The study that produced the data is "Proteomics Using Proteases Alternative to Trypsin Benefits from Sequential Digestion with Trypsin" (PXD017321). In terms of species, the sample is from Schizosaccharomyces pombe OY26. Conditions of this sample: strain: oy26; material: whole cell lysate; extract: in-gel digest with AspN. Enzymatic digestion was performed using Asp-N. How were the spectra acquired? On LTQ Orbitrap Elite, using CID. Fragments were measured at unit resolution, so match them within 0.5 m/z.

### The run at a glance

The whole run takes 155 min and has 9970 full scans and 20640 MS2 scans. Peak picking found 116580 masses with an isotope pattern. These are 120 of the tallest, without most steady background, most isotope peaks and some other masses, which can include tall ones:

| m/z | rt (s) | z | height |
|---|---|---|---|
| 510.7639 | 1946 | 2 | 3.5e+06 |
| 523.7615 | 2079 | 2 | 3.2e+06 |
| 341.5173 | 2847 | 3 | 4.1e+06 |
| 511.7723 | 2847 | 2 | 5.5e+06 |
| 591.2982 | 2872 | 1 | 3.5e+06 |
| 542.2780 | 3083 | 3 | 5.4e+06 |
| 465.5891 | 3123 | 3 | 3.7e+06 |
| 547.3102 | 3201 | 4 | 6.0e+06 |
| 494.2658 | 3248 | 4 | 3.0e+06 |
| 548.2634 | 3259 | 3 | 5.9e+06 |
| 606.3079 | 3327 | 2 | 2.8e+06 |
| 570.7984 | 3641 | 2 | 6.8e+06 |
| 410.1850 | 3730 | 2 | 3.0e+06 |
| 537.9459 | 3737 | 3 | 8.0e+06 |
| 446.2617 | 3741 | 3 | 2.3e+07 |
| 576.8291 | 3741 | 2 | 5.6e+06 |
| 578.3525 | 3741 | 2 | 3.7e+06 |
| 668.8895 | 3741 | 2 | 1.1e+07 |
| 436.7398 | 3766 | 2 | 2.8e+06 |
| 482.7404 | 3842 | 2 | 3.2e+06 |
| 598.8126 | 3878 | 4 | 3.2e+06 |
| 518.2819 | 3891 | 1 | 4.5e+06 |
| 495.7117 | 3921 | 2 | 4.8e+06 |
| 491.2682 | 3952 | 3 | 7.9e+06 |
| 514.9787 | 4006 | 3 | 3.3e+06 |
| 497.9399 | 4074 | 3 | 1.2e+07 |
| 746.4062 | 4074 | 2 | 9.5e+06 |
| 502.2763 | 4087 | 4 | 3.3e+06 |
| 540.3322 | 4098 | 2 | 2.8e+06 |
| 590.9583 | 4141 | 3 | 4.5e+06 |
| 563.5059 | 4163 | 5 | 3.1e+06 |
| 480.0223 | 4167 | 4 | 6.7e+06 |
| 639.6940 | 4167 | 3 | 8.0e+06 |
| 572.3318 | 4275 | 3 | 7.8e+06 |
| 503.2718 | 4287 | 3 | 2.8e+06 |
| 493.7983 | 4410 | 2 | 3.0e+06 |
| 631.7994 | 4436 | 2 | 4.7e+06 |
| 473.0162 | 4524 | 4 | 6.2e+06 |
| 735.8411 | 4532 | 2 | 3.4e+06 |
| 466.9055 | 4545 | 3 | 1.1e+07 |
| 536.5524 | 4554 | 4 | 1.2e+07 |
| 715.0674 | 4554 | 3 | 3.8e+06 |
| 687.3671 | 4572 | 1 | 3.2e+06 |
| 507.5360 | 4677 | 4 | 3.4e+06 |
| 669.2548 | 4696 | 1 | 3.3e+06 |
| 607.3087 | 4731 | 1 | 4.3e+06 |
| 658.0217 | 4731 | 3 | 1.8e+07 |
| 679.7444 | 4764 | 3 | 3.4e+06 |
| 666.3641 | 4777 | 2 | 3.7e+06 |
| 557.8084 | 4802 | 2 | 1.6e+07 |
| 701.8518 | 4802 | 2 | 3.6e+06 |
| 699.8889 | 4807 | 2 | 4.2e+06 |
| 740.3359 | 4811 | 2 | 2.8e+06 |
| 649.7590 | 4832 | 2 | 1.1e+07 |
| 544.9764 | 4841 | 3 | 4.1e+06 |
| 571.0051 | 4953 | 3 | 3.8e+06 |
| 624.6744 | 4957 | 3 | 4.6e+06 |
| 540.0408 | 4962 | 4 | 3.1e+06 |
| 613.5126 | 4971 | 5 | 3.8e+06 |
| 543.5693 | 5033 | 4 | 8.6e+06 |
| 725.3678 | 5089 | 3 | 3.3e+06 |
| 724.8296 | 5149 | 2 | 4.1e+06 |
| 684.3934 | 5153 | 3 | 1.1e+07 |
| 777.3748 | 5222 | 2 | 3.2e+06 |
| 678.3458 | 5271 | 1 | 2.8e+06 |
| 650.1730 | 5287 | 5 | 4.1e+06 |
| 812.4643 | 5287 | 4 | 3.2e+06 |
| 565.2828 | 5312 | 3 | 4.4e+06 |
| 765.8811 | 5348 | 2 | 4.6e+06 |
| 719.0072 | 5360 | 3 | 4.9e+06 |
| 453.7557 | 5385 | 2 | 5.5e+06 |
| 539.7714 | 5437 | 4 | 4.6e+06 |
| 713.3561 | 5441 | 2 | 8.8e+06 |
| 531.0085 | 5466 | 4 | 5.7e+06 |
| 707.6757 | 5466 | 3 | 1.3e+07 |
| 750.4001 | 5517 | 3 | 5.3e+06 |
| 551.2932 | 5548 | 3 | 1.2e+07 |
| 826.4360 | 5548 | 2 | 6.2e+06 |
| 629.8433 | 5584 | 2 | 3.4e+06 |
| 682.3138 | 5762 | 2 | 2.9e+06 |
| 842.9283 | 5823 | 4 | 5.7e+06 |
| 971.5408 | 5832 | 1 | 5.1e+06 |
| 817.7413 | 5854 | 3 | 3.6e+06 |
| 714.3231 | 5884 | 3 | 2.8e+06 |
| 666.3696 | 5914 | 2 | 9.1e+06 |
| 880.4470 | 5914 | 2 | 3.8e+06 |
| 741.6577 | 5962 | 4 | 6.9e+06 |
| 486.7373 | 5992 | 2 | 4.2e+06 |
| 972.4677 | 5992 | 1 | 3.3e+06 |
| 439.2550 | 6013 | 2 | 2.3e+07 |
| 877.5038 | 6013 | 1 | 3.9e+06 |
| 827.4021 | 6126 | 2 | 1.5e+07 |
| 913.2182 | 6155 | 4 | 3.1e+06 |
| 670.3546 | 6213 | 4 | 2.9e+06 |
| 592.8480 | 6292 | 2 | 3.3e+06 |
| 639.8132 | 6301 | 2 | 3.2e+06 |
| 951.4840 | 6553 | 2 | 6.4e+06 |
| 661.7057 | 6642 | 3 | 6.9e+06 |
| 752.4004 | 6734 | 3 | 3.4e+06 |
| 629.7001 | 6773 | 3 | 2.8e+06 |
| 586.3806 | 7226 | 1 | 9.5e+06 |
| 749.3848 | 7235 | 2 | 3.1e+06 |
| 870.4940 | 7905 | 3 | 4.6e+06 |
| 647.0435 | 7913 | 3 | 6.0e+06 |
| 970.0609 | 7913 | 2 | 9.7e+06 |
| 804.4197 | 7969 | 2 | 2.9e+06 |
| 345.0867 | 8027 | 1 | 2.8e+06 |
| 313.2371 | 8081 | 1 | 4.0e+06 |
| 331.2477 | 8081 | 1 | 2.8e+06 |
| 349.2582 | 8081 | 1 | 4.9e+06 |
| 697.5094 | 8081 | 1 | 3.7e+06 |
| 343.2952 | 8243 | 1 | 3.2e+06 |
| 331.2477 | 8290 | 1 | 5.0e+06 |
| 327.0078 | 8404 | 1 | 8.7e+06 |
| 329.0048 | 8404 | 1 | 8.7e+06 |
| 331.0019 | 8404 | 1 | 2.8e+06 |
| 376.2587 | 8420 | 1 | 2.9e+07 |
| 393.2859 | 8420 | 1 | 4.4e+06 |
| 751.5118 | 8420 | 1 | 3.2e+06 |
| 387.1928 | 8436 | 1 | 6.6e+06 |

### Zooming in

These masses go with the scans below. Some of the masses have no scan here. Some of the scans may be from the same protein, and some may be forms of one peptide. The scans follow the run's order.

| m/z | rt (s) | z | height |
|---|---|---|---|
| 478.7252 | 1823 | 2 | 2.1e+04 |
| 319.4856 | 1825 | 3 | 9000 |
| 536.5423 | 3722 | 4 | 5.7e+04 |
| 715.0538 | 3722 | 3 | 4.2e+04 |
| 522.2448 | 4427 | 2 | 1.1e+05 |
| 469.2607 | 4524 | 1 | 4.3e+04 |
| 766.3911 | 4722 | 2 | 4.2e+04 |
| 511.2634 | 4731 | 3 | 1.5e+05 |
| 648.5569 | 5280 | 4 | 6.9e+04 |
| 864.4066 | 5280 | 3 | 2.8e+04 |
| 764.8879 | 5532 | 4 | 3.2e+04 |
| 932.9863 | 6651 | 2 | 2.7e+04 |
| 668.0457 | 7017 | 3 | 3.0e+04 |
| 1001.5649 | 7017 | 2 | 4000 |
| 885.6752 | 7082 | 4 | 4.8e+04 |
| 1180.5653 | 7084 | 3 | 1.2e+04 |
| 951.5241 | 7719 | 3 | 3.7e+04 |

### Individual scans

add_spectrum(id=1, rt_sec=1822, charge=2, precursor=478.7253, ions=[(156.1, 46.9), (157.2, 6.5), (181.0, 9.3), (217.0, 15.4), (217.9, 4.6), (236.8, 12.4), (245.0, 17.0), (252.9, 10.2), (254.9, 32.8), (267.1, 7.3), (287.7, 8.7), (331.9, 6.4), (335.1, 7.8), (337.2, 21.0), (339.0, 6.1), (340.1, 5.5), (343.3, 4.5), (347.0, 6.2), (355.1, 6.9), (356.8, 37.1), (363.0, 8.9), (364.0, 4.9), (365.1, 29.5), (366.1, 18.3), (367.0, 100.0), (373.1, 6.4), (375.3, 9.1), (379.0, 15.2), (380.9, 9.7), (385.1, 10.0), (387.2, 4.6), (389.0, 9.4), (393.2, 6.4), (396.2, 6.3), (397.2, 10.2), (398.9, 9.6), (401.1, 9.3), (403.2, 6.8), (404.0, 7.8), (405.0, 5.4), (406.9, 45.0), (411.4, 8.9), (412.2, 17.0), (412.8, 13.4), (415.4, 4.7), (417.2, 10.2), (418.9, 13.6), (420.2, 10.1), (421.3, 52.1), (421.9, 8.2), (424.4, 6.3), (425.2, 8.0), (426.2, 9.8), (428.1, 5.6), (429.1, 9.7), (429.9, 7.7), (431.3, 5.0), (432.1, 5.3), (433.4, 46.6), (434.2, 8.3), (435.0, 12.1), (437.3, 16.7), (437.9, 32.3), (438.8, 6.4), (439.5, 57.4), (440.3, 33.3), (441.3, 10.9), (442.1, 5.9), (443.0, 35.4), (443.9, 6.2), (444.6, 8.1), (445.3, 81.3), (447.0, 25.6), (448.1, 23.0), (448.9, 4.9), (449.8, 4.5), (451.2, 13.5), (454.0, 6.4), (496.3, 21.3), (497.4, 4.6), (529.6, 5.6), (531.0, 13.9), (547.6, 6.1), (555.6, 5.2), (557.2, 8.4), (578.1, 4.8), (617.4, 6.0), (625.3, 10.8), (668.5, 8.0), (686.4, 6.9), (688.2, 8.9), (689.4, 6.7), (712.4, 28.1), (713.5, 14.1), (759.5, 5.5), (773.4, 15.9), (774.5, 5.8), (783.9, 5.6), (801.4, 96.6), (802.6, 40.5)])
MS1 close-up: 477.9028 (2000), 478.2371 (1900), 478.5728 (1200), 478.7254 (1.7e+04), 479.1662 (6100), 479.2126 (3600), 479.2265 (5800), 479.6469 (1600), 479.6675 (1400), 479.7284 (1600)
What each peak is:
- b7+, 801.4
- y7++, 421.3
- y1+, 156.1
- b7+ isotope, 802.6
- y6++, 356.8
- y6+, 712.4
- y4+, 496.3
- b2+, 245.0
- a2+, 217.0
- y6+ isotope, 713.5
- y5+, 625.3
- b5+, 617.4
- y4+ isotope, 497.4
Peptide matches:
1. DESERAIH: high
Source protein: Probable T-complex protein 1 subunit beta (cct2, Q10147)

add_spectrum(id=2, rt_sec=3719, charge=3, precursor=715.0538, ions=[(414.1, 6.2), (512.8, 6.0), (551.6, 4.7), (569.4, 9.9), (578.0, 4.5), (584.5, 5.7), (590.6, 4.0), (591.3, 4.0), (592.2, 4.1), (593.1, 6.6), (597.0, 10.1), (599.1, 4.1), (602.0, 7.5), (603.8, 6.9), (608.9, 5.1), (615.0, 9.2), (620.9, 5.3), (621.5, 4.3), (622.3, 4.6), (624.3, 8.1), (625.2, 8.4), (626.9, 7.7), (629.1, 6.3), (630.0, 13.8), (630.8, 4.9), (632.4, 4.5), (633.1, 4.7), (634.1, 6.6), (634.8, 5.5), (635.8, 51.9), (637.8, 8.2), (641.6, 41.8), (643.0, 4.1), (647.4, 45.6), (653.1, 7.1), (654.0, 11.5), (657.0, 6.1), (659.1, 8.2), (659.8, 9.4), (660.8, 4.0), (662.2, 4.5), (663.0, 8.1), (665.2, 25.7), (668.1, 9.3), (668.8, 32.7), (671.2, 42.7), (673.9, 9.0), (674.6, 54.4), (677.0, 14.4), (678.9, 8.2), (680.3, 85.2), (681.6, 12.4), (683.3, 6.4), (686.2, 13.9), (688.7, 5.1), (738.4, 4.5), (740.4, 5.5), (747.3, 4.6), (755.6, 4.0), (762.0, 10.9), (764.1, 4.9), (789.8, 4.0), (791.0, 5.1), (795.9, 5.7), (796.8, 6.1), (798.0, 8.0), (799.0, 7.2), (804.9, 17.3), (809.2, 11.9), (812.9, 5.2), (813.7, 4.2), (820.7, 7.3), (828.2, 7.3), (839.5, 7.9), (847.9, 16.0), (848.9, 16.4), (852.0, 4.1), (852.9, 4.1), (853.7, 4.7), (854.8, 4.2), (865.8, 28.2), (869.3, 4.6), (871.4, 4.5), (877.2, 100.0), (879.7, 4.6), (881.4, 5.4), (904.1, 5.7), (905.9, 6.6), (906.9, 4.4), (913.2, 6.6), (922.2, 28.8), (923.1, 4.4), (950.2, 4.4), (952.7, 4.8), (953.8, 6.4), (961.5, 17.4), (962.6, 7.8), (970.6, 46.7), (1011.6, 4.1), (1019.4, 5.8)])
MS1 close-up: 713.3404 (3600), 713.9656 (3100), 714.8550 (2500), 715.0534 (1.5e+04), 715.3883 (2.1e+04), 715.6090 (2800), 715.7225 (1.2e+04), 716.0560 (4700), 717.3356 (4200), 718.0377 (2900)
What each peak is:
- b18+++, 680.3
- b17+++, 647.4
- y16++, 922.2
- y15++, 865.8
- b15++, 848.9
- y18+++, 677.0
- b12-H2O++, 681.6
- y14++, 809.2
- b10++, 569.4
- b6-NH3+ or b11-H2O++, 624.3
Peptide matches:
1. DGKLLNNLRIKNTNTNEVS: high
Source protein: Thioredoxin reductase (trr1, Q92375)

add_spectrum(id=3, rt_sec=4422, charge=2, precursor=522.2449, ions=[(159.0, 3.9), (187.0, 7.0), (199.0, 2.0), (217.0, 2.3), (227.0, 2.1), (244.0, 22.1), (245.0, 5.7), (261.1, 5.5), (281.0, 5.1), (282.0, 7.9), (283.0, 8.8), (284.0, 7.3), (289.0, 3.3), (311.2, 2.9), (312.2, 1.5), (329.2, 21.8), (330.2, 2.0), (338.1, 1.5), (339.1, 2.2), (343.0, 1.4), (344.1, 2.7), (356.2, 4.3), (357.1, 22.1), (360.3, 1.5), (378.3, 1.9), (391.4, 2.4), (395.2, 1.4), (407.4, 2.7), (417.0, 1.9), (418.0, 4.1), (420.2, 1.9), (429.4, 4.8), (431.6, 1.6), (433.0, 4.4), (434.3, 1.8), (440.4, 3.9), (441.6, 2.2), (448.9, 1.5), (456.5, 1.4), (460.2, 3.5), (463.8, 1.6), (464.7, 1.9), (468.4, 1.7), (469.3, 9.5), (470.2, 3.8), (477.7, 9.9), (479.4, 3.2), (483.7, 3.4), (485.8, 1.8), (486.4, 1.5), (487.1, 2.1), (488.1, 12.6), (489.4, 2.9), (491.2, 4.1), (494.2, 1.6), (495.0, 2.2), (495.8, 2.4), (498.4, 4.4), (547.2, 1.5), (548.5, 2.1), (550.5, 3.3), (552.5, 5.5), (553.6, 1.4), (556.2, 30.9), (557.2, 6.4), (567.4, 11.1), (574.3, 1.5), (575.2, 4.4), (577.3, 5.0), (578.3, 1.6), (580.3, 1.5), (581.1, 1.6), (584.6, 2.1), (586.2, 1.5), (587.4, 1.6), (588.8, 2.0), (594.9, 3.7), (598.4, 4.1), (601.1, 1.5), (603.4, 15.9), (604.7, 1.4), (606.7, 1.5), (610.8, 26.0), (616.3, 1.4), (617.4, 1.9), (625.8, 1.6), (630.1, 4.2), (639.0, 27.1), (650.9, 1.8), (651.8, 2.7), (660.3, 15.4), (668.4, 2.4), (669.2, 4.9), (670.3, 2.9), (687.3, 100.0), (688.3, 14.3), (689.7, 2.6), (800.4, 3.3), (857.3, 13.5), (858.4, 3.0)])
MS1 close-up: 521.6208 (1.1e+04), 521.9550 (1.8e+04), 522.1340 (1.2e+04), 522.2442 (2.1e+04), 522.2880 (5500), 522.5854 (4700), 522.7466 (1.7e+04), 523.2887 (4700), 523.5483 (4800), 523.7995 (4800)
What each peak is:
- y6+, 687.3
- y5+, 556.2
- b3+, 244.0
- b4+, 357.1
- a4+, 329.2
- a7+, 660.3
- y8+, 857.3
- b5+, 488.1
- b9++, 477.7
- y4+, 469.3
- b2+, 187.0
- b6+, 575.2
- y3+, 356.2
- a2+, 159.0
- a5+, 460.2
- y7+, 800.4
- y8+ isotope, 858.4
Peptide matches:
1. DAGIMSIEHA: high
Source protein: Probable T-complex protein 1 subunit beta (cct2, Q10147)

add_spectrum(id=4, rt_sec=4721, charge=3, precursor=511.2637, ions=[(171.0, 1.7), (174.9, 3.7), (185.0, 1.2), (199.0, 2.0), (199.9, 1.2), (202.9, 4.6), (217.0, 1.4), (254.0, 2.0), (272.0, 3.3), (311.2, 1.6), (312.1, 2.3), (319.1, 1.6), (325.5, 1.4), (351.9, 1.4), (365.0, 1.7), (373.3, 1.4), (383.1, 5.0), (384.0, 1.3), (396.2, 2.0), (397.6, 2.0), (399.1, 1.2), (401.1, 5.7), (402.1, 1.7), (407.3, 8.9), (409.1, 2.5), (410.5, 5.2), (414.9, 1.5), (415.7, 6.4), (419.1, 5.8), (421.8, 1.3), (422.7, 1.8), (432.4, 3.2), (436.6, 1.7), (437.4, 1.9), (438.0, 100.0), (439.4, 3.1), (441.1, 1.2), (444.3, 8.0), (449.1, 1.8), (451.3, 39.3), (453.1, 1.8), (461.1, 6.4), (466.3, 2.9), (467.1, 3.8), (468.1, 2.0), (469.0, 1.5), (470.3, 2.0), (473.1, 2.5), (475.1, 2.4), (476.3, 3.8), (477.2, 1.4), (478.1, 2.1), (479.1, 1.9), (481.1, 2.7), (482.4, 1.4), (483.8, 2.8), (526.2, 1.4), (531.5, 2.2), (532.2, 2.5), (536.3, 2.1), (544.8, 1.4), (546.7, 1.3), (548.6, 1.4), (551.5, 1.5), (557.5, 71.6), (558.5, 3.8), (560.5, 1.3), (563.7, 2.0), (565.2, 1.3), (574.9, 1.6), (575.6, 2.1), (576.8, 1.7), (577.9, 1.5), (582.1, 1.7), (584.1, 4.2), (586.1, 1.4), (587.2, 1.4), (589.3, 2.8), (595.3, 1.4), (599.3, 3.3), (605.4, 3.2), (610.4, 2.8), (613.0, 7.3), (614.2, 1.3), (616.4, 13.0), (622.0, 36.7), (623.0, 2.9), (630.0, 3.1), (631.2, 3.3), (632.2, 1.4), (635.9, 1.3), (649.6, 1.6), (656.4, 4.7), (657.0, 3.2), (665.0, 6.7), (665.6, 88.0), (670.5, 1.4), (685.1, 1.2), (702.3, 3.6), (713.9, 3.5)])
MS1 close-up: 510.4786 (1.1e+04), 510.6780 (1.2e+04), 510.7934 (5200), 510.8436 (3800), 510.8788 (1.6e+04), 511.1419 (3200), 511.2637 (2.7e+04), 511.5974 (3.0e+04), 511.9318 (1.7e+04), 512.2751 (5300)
What each peak is:
- y12++, 665.6
- y10++, 557.5
- y8++, 451.3
- y11++, 622.0
- y12+++, 444.3
- y4+, 461.1
- b4+, 419.1
- b2+, 202.9
- b6+, 631.2
- y5+, 589.3
- b5+, 532.2
- b10++, 536.3
- b6+ isotope, 632.2
Peptide matches:
1. DSSELVAQLKAAHY: high
Source protein: Probable T-complex protein 1 subunit beta (cct2, Q10147)

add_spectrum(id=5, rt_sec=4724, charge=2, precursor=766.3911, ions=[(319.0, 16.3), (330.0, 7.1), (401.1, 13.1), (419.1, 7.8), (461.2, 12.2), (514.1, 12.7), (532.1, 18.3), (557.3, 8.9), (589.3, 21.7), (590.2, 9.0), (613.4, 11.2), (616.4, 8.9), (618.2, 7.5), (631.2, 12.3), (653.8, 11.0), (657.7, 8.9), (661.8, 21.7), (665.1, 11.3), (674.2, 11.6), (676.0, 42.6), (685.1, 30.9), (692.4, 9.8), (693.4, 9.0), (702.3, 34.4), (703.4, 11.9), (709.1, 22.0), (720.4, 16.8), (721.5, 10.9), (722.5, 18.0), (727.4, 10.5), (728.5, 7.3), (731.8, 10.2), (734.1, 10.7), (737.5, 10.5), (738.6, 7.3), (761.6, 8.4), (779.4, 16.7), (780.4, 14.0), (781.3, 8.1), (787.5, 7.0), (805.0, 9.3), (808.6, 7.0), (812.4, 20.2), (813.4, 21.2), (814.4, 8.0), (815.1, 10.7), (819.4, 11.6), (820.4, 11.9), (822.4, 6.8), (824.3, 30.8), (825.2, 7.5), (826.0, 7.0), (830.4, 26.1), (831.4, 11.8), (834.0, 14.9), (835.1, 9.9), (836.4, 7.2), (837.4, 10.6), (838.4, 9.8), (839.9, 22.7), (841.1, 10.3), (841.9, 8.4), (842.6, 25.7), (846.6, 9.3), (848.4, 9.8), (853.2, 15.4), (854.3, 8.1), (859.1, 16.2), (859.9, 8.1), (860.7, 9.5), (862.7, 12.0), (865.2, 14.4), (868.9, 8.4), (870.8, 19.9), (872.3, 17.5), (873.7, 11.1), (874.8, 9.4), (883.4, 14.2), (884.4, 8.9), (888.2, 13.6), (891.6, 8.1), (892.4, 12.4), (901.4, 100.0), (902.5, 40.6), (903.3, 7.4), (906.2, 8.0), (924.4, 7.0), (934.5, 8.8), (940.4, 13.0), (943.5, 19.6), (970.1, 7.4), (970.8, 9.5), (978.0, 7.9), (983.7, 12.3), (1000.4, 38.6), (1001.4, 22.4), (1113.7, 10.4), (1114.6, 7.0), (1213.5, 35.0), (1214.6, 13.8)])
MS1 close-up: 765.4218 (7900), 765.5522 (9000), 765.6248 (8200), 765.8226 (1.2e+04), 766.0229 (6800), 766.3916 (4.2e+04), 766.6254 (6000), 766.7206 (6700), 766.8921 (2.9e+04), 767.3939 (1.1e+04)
Same neutral mass as scan 4, at another charge and at about the same time. Shared peaks include scan 4's b4+, b5+, b6+, y4+, y5+ and y10++.
What each peak is:
- y8+, 901.4
- b13++, 676.0
- y8+ isotope, 902.5
- y9+, 1000.4
- b12+, 1213.5
- y6+ or b7+, 702.3
- y7+, 830.4
- y9+ isotope, 1001.4
- y5+, 589.3
- y7-NH3+ or b8-NH3+, 813.4
- b8-H2O+ or y7-H2O+, 812.4
- b9+, 943.5
- b5+, 532.1
- y2+, 319.0
- b12+ isotope, 1214.6
- b4-H2O+, 401.1
- b5-H2O+, 514.1
- b6+, 631.2
- y4+, 461.2
- y7+ isotope, 831.4
- y10+, 1113.7
- y5+ isotope, 590.2
- y10++, 557.3
- b4+, 419.1
Peptide matches:
1. DSSELVAQLKAAHY: high
Source protein: Probable T-complex protein 1 subunit beta (cct2, Q10147)

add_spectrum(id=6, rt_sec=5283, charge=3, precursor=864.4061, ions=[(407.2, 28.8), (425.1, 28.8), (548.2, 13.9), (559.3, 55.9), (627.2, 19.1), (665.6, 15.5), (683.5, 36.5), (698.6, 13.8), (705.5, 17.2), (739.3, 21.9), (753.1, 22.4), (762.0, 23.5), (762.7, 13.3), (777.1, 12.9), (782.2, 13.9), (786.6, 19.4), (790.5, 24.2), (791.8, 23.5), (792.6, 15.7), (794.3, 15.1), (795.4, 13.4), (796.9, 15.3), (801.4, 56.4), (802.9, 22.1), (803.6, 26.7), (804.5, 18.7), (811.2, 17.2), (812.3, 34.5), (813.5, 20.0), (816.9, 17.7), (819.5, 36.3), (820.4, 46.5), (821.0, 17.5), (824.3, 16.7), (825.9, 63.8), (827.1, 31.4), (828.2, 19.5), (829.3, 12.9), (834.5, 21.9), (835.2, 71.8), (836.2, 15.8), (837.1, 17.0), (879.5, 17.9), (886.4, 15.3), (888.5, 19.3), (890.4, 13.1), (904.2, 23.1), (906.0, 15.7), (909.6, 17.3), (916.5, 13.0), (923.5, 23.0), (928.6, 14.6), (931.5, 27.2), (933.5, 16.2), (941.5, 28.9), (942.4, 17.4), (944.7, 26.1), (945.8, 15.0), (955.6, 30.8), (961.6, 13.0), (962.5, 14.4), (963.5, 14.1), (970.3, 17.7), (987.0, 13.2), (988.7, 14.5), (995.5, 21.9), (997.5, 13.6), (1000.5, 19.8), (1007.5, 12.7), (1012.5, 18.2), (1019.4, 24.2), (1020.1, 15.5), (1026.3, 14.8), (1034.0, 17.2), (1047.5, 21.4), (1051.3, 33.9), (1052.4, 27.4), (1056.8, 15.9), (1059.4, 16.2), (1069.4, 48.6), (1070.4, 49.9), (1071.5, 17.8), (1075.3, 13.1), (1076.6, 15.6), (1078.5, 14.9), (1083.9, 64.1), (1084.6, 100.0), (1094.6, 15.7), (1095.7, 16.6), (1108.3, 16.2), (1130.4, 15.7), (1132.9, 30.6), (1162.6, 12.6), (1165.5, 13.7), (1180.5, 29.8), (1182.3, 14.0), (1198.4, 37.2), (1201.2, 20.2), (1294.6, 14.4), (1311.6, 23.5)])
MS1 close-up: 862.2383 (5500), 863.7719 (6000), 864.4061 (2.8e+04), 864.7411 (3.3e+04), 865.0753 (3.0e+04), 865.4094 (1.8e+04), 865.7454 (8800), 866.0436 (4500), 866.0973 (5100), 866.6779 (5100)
What each peak is:
- b18++, 1083.9
- b14++, 825.9
- b20+++, 801.4
- b5+, 559.3
- y10+, 1069.4
- y11+, 1198.4
- y6+, 683.5
- y7+, 812.3
- b19++, 1132.9
- y8+, 941.5
- y4+, 425.1
- b8+, 931.5
- b13++, 790.5
- b12++, 762.0
- y12+, 1311.6
- b20++, 1201.2
- y9+, 1012.5
- y8+ isotope, 942.4
- b9+, 1094.6
- y20++, 1182.3
- b15++, 890.4
Peptide matches:
1. DLSSRPFKYWLEGAEEEEPHTA: high
Source protein: Thioredoxin reductase (trr1, Q92375)

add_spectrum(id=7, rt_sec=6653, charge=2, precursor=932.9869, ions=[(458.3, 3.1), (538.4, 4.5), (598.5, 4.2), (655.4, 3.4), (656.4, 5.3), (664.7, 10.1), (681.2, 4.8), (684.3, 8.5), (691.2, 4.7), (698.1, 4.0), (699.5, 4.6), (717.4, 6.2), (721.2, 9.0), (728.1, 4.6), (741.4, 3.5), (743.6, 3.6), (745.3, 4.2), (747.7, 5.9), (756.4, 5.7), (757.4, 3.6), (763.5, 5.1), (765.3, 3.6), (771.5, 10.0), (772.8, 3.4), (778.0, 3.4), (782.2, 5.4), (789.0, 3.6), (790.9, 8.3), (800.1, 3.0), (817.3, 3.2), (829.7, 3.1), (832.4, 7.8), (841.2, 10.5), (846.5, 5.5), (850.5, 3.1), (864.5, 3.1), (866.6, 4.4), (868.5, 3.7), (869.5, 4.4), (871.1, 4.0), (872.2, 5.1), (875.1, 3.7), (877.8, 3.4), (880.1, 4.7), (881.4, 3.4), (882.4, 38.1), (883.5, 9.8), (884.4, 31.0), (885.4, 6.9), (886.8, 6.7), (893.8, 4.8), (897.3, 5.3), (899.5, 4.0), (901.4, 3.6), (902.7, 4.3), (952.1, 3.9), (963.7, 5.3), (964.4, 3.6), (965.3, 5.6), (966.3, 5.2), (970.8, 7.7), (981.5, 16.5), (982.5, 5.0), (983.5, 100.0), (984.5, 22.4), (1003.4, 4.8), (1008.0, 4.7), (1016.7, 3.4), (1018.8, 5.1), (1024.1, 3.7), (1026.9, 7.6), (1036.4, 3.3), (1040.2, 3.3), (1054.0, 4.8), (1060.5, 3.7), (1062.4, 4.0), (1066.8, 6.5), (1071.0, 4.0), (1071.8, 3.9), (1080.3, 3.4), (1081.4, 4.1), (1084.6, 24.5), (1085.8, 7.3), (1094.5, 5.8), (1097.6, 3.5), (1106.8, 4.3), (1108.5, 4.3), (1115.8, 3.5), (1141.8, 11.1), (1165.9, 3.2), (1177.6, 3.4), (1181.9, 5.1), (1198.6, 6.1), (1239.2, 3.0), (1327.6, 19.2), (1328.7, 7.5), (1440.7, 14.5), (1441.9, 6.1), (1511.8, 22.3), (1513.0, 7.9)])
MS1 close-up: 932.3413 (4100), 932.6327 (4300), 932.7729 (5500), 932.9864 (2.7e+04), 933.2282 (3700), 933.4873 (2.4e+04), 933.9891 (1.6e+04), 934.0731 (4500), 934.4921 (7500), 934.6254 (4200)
What each peak is:
- b9+, 983.5
- y9+, 882.4
- b8+, 884.4
- b10+, 1084.6
- b9+ isotope, 984.5
- b15+, 1511.8
- b13+, 1327.6
- y10+, 981.5
- b14+, 1440.7
- b13++, 664.7
- b7+, 771.5
- y9+ isotope, 883.5
- b6+, 684.3
- y15++ or b16-H2O++, 790.9
- b13+ isotope, 1328.7
- b8+ isotope, 885.4
- b14+ isotope, 1441.9
- b12+, 1198.6
- y11+, 1094.5
- a6+, 656.4
- y10+ isotope, 982.5
- y5+, 538.4
- y9-H2O+, 864.5
Peptide matches:
1. DGIERLSLVTGGEIASTF: high
Source protein: Probable T-complex protein 1 subunit beta (cct2, Q10147)

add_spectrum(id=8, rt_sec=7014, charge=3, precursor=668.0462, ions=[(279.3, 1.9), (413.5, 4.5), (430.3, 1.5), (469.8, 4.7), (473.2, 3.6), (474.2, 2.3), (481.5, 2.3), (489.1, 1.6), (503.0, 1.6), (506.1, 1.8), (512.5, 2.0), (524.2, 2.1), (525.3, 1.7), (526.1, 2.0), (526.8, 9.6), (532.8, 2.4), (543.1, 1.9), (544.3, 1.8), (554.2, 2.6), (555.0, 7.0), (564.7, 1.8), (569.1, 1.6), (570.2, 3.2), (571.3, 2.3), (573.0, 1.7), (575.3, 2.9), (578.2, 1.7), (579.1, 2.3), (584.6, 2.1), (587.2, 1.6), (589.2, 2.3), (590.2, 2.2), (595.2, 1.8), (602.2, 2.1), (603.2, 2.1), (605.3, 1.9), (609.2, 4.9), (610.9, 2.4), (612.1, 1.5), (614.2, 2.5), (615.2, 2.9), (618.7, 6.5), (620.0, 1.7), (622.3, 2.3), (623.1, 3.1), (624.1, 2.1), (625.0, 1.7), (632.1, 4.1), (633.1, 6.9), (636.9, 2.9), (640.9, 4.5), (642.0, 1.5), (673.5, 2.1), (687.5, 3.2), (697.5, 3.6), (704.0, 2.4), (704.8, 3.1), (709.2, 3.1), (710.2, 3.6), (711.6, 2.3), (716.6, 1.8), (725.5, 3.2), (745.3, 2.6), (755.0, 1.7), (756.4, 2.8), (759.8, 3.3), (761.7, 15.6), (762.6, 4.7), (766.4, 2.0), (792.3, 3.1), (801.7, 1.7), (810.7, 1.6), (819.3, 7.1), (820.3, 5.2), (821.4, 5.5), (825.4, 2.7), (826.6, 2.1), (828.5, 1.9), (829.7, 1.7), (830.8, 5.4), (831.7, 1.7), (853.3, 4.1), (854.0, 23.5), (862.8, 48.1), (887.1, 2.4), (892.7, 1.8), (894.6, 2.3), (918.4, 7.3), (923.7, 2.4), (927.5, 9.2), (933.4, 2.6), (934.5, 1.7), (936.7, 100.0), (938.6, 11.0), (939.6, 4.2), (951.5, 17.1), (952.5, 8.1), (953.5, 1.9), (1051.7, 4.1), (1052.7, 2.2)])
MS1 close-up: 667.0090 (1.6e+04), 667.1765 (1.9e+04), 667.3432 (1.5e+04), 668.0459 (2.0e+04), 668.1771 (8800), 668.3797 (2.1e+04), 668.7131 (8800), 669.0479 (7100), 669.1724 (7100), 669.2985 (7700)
What each peak is:
- b16++, 862.8
- b16-NH3++ or b16-H2O++, 854.0
- y9+, 951.5
- b14++, 761.7
- b8+, 938.6
- b9++, 526.8
- y9+ isotope, 952.5
- b8+ isotope, 939.6
- b9+, 1051.7
- b6+, 697.5
- b7+, 825.4
- b9+ isotope, 1052.7
Peptide matches:
1. DNIQIIKILGGKLDDSFL: high
Source protein: Probable T-complex protein 1 subunit beta (cct2, Q10147)

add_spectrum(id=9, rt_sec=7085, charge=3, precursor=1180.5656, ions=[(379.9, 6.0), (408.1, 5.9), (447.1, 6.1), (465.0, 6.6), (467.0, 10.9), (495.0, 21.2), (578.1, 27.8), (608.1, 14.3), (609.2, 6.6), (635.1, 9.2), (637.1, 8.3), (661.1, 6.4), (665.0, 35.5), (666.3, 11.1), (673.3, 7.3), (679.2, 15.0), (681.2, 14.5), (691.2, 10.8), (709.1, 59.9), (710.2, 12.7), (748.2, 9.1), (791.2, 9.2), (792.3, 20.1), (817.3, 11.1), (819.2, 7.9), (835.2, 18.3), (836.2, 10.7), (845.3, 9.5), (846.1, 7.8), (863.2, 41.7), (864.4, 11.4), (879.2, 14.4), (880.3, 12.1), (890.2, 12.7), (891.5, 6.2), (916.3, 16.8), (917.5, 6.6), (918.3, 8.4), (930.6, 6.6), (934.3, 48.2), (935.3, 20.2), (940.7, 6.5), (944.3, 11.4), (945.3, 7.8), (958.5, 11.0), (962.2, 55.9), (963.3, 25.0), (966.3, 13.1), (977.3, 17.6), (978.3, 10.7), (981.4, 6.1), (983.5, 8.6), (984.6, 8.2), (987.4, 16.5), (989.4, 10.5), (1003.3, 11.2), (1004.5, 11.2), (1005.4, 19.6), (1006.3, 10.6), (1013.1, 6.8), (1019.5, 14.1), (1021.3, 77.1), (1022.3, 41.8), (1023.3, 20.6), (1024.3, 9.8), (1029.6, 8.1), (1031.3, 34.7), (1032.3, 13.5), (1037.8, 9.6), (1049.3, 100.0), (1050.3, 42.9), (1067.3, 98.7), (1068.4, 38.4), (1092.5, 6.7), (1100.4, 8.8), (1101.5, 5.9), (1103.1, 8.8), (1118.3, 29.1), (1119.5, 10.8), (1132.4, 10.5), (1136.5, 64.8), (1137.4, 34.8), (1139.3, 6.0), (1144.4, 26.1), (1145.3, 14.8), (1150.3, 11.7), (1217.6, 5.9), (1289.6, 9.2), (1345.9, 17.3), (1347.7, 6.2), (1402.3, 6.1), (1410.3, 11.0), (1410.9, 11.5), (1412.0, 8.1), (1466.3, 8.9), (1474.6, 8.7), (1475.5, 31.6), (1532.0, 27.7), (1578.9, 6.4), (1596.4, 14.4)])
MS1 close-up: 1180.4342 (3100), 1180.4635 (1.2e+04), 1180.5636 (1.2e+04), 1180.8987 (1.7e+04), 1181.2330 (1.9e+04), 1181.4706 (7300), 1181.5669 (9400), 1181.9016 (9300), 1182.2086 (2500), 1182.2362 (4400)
What each peak is:
- b28+++, 1021.3
- b31+++, 1136.5
- b25++, 1345.9
- b26++, 1410.3
- b8+, 958.5
- b24++, 1289.6
- b27++, 1474.6
- a8+, 930.6
- b22++, 1139.3
- b11+, 1217.6
Peptide matches:
1. DKVFRQAITSAGSGC[Carbamidomethyl]QAALLAMHYLEELEDTD: fairly high
Source protein: Thioredoxin reductase (trr1, Q92375)

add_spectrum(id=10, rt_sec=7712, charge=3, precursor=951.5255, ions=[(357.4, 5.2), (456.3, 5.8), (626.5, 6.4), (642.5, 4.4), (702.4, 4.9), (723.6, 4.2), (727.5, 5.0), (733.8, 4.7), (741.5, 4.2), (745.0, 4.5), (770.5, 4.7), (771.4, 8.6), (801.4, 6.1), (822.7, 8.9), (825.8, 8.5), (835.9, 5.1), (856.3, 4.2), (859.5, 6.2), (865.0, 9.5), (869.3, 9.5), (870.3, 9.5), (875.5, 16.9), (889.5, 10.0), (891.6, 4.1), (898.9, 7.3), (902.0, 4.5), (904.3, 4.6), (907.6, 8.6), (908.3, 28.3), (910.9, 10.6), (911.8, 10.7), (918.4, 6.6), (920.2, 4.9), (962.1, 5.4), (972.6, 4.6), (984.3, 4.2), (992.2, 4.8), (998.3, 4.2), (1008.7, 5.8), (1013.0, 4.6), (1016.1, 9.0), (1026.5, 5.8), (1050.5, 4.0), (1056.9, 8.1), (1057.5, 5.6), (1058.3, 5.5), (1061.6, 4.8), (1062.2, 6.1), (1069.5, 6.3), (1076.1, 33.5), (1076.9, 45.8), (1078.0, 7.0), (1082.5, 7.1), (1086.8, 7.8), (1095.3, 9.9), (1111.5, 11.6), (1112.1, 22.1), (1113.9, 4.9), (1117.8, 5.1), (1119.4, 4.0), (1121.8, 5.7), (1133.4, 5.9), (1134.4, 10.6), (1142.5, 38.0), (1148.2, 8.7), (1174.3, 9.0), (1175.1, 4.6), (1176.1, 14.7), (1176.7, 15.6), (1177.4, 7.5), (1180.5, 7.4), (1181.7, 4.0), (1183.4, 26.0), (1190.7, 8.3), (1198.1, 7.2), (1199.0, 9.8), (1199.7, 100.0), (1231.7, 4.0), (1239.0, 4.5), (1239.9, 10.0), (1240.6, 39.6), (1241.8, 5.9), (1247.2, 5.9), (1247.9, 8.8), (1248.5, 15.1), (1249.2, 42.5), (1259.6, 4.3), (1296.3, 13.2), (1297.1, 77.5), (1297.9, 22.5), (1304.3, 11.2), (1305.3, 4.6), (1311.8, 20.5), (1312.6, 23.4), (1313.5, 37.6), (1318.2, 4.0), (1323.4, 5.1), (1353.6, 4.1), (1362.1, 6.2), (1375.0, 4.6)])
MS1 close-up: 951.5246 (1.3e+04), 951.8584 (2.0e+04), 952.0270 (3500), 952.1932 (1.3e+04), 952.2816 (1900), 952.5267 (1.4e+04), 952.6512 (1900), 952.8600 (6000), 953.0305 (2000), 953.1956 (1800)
What each peak is:
- b24++, 1297.1
- y23++, 1249.2
- b23++, 1240.6
- y21++, 1142.5
- b20++, 1076.1
- y24++, 1312.6
- y12+, 1311.8
- y24+++, 875.5
- b22++, 1176.1
- b21++, 1111.5
- y22++, 1199.0
- b24+++, 865.0
- b14++, 771.4
- y19++, 1056.9
- y7+, 801.4
- b4+, 456.3
- y6+, 702.4
- b9+, 1050.5
Peptide matches:
1. DLQVNGLFYAIGHIPATKLVAEQIEL: high
Source protein: Thioredoxin reductase (trr1, Q92375)

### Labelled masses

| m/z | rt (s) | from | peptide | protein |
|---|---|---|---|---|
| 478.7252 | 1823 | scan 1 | DESERAIH | cct2 |
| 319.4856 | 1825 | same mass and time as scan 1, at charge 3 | DESERAIH | cct2 |
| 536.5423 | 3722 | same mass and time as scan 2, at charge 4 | DGKLLNNLRIKNTNTNEVS | trr1 |
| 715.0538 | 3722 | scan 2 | DGKLLNNLRIKNTNTNEVS | trr1 |
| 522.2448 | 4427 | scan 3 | DAGIMSIEHA | cct2 |
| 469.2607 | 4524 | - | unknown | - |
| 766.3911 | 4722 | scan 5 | DSSELVAQLKAAHY | cct2 |
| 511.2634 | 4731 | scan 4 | DSSELVAQLKAAHY | cct2 |
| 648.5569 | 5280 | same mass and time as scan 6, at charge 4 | DLSSRPFKYWLEGAEEEEPHTA | trr1 |
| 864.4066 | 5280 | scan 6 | DLSSRPFKYWLEGAEEEEPHTA | trr1 |
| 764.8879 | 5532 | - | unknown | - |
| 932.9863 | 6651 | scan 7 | DGIERLSLVTGGEIASTF | cct2 |
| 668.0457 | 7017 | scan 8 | DNIQIIKILGGKLDDSFL | cct2 |
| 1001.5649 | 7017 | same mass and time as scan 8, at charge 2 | DNIQIIKILGGKLDDSFL | cct2 |
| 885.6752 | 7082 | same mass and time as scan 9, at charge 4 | DKVFRQAITSAGSGC[Carbamidomethyl]QAALLAMHYLEELEDTD | trr1 |
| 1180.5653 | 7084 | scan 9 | DKVFRQAITSAGSGC[Carbamidomethyl]QAALLAMHYLEELEDTD | trr1 |
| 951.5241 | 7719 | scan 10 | DLQVNGLFYAIGHIPATKLVAEQIEL | trr1 |

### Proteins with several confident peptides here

- Scans 1, 3, 4, 5, 7 and 8: 5 peptides of Probable T-complex protein 1 subunit beta (cct2, Q10147). These scans cover residues 193-210, 302-311, 314-331, 380-387 and 453-466 of its 527 residues.
- Scans 2, 6, 9 and 10: 4 peptides of Thioredoxin reductase (trr1, Q92375). These scans cover residues 91-112, 219-263 and 291-322 of its 322 residues.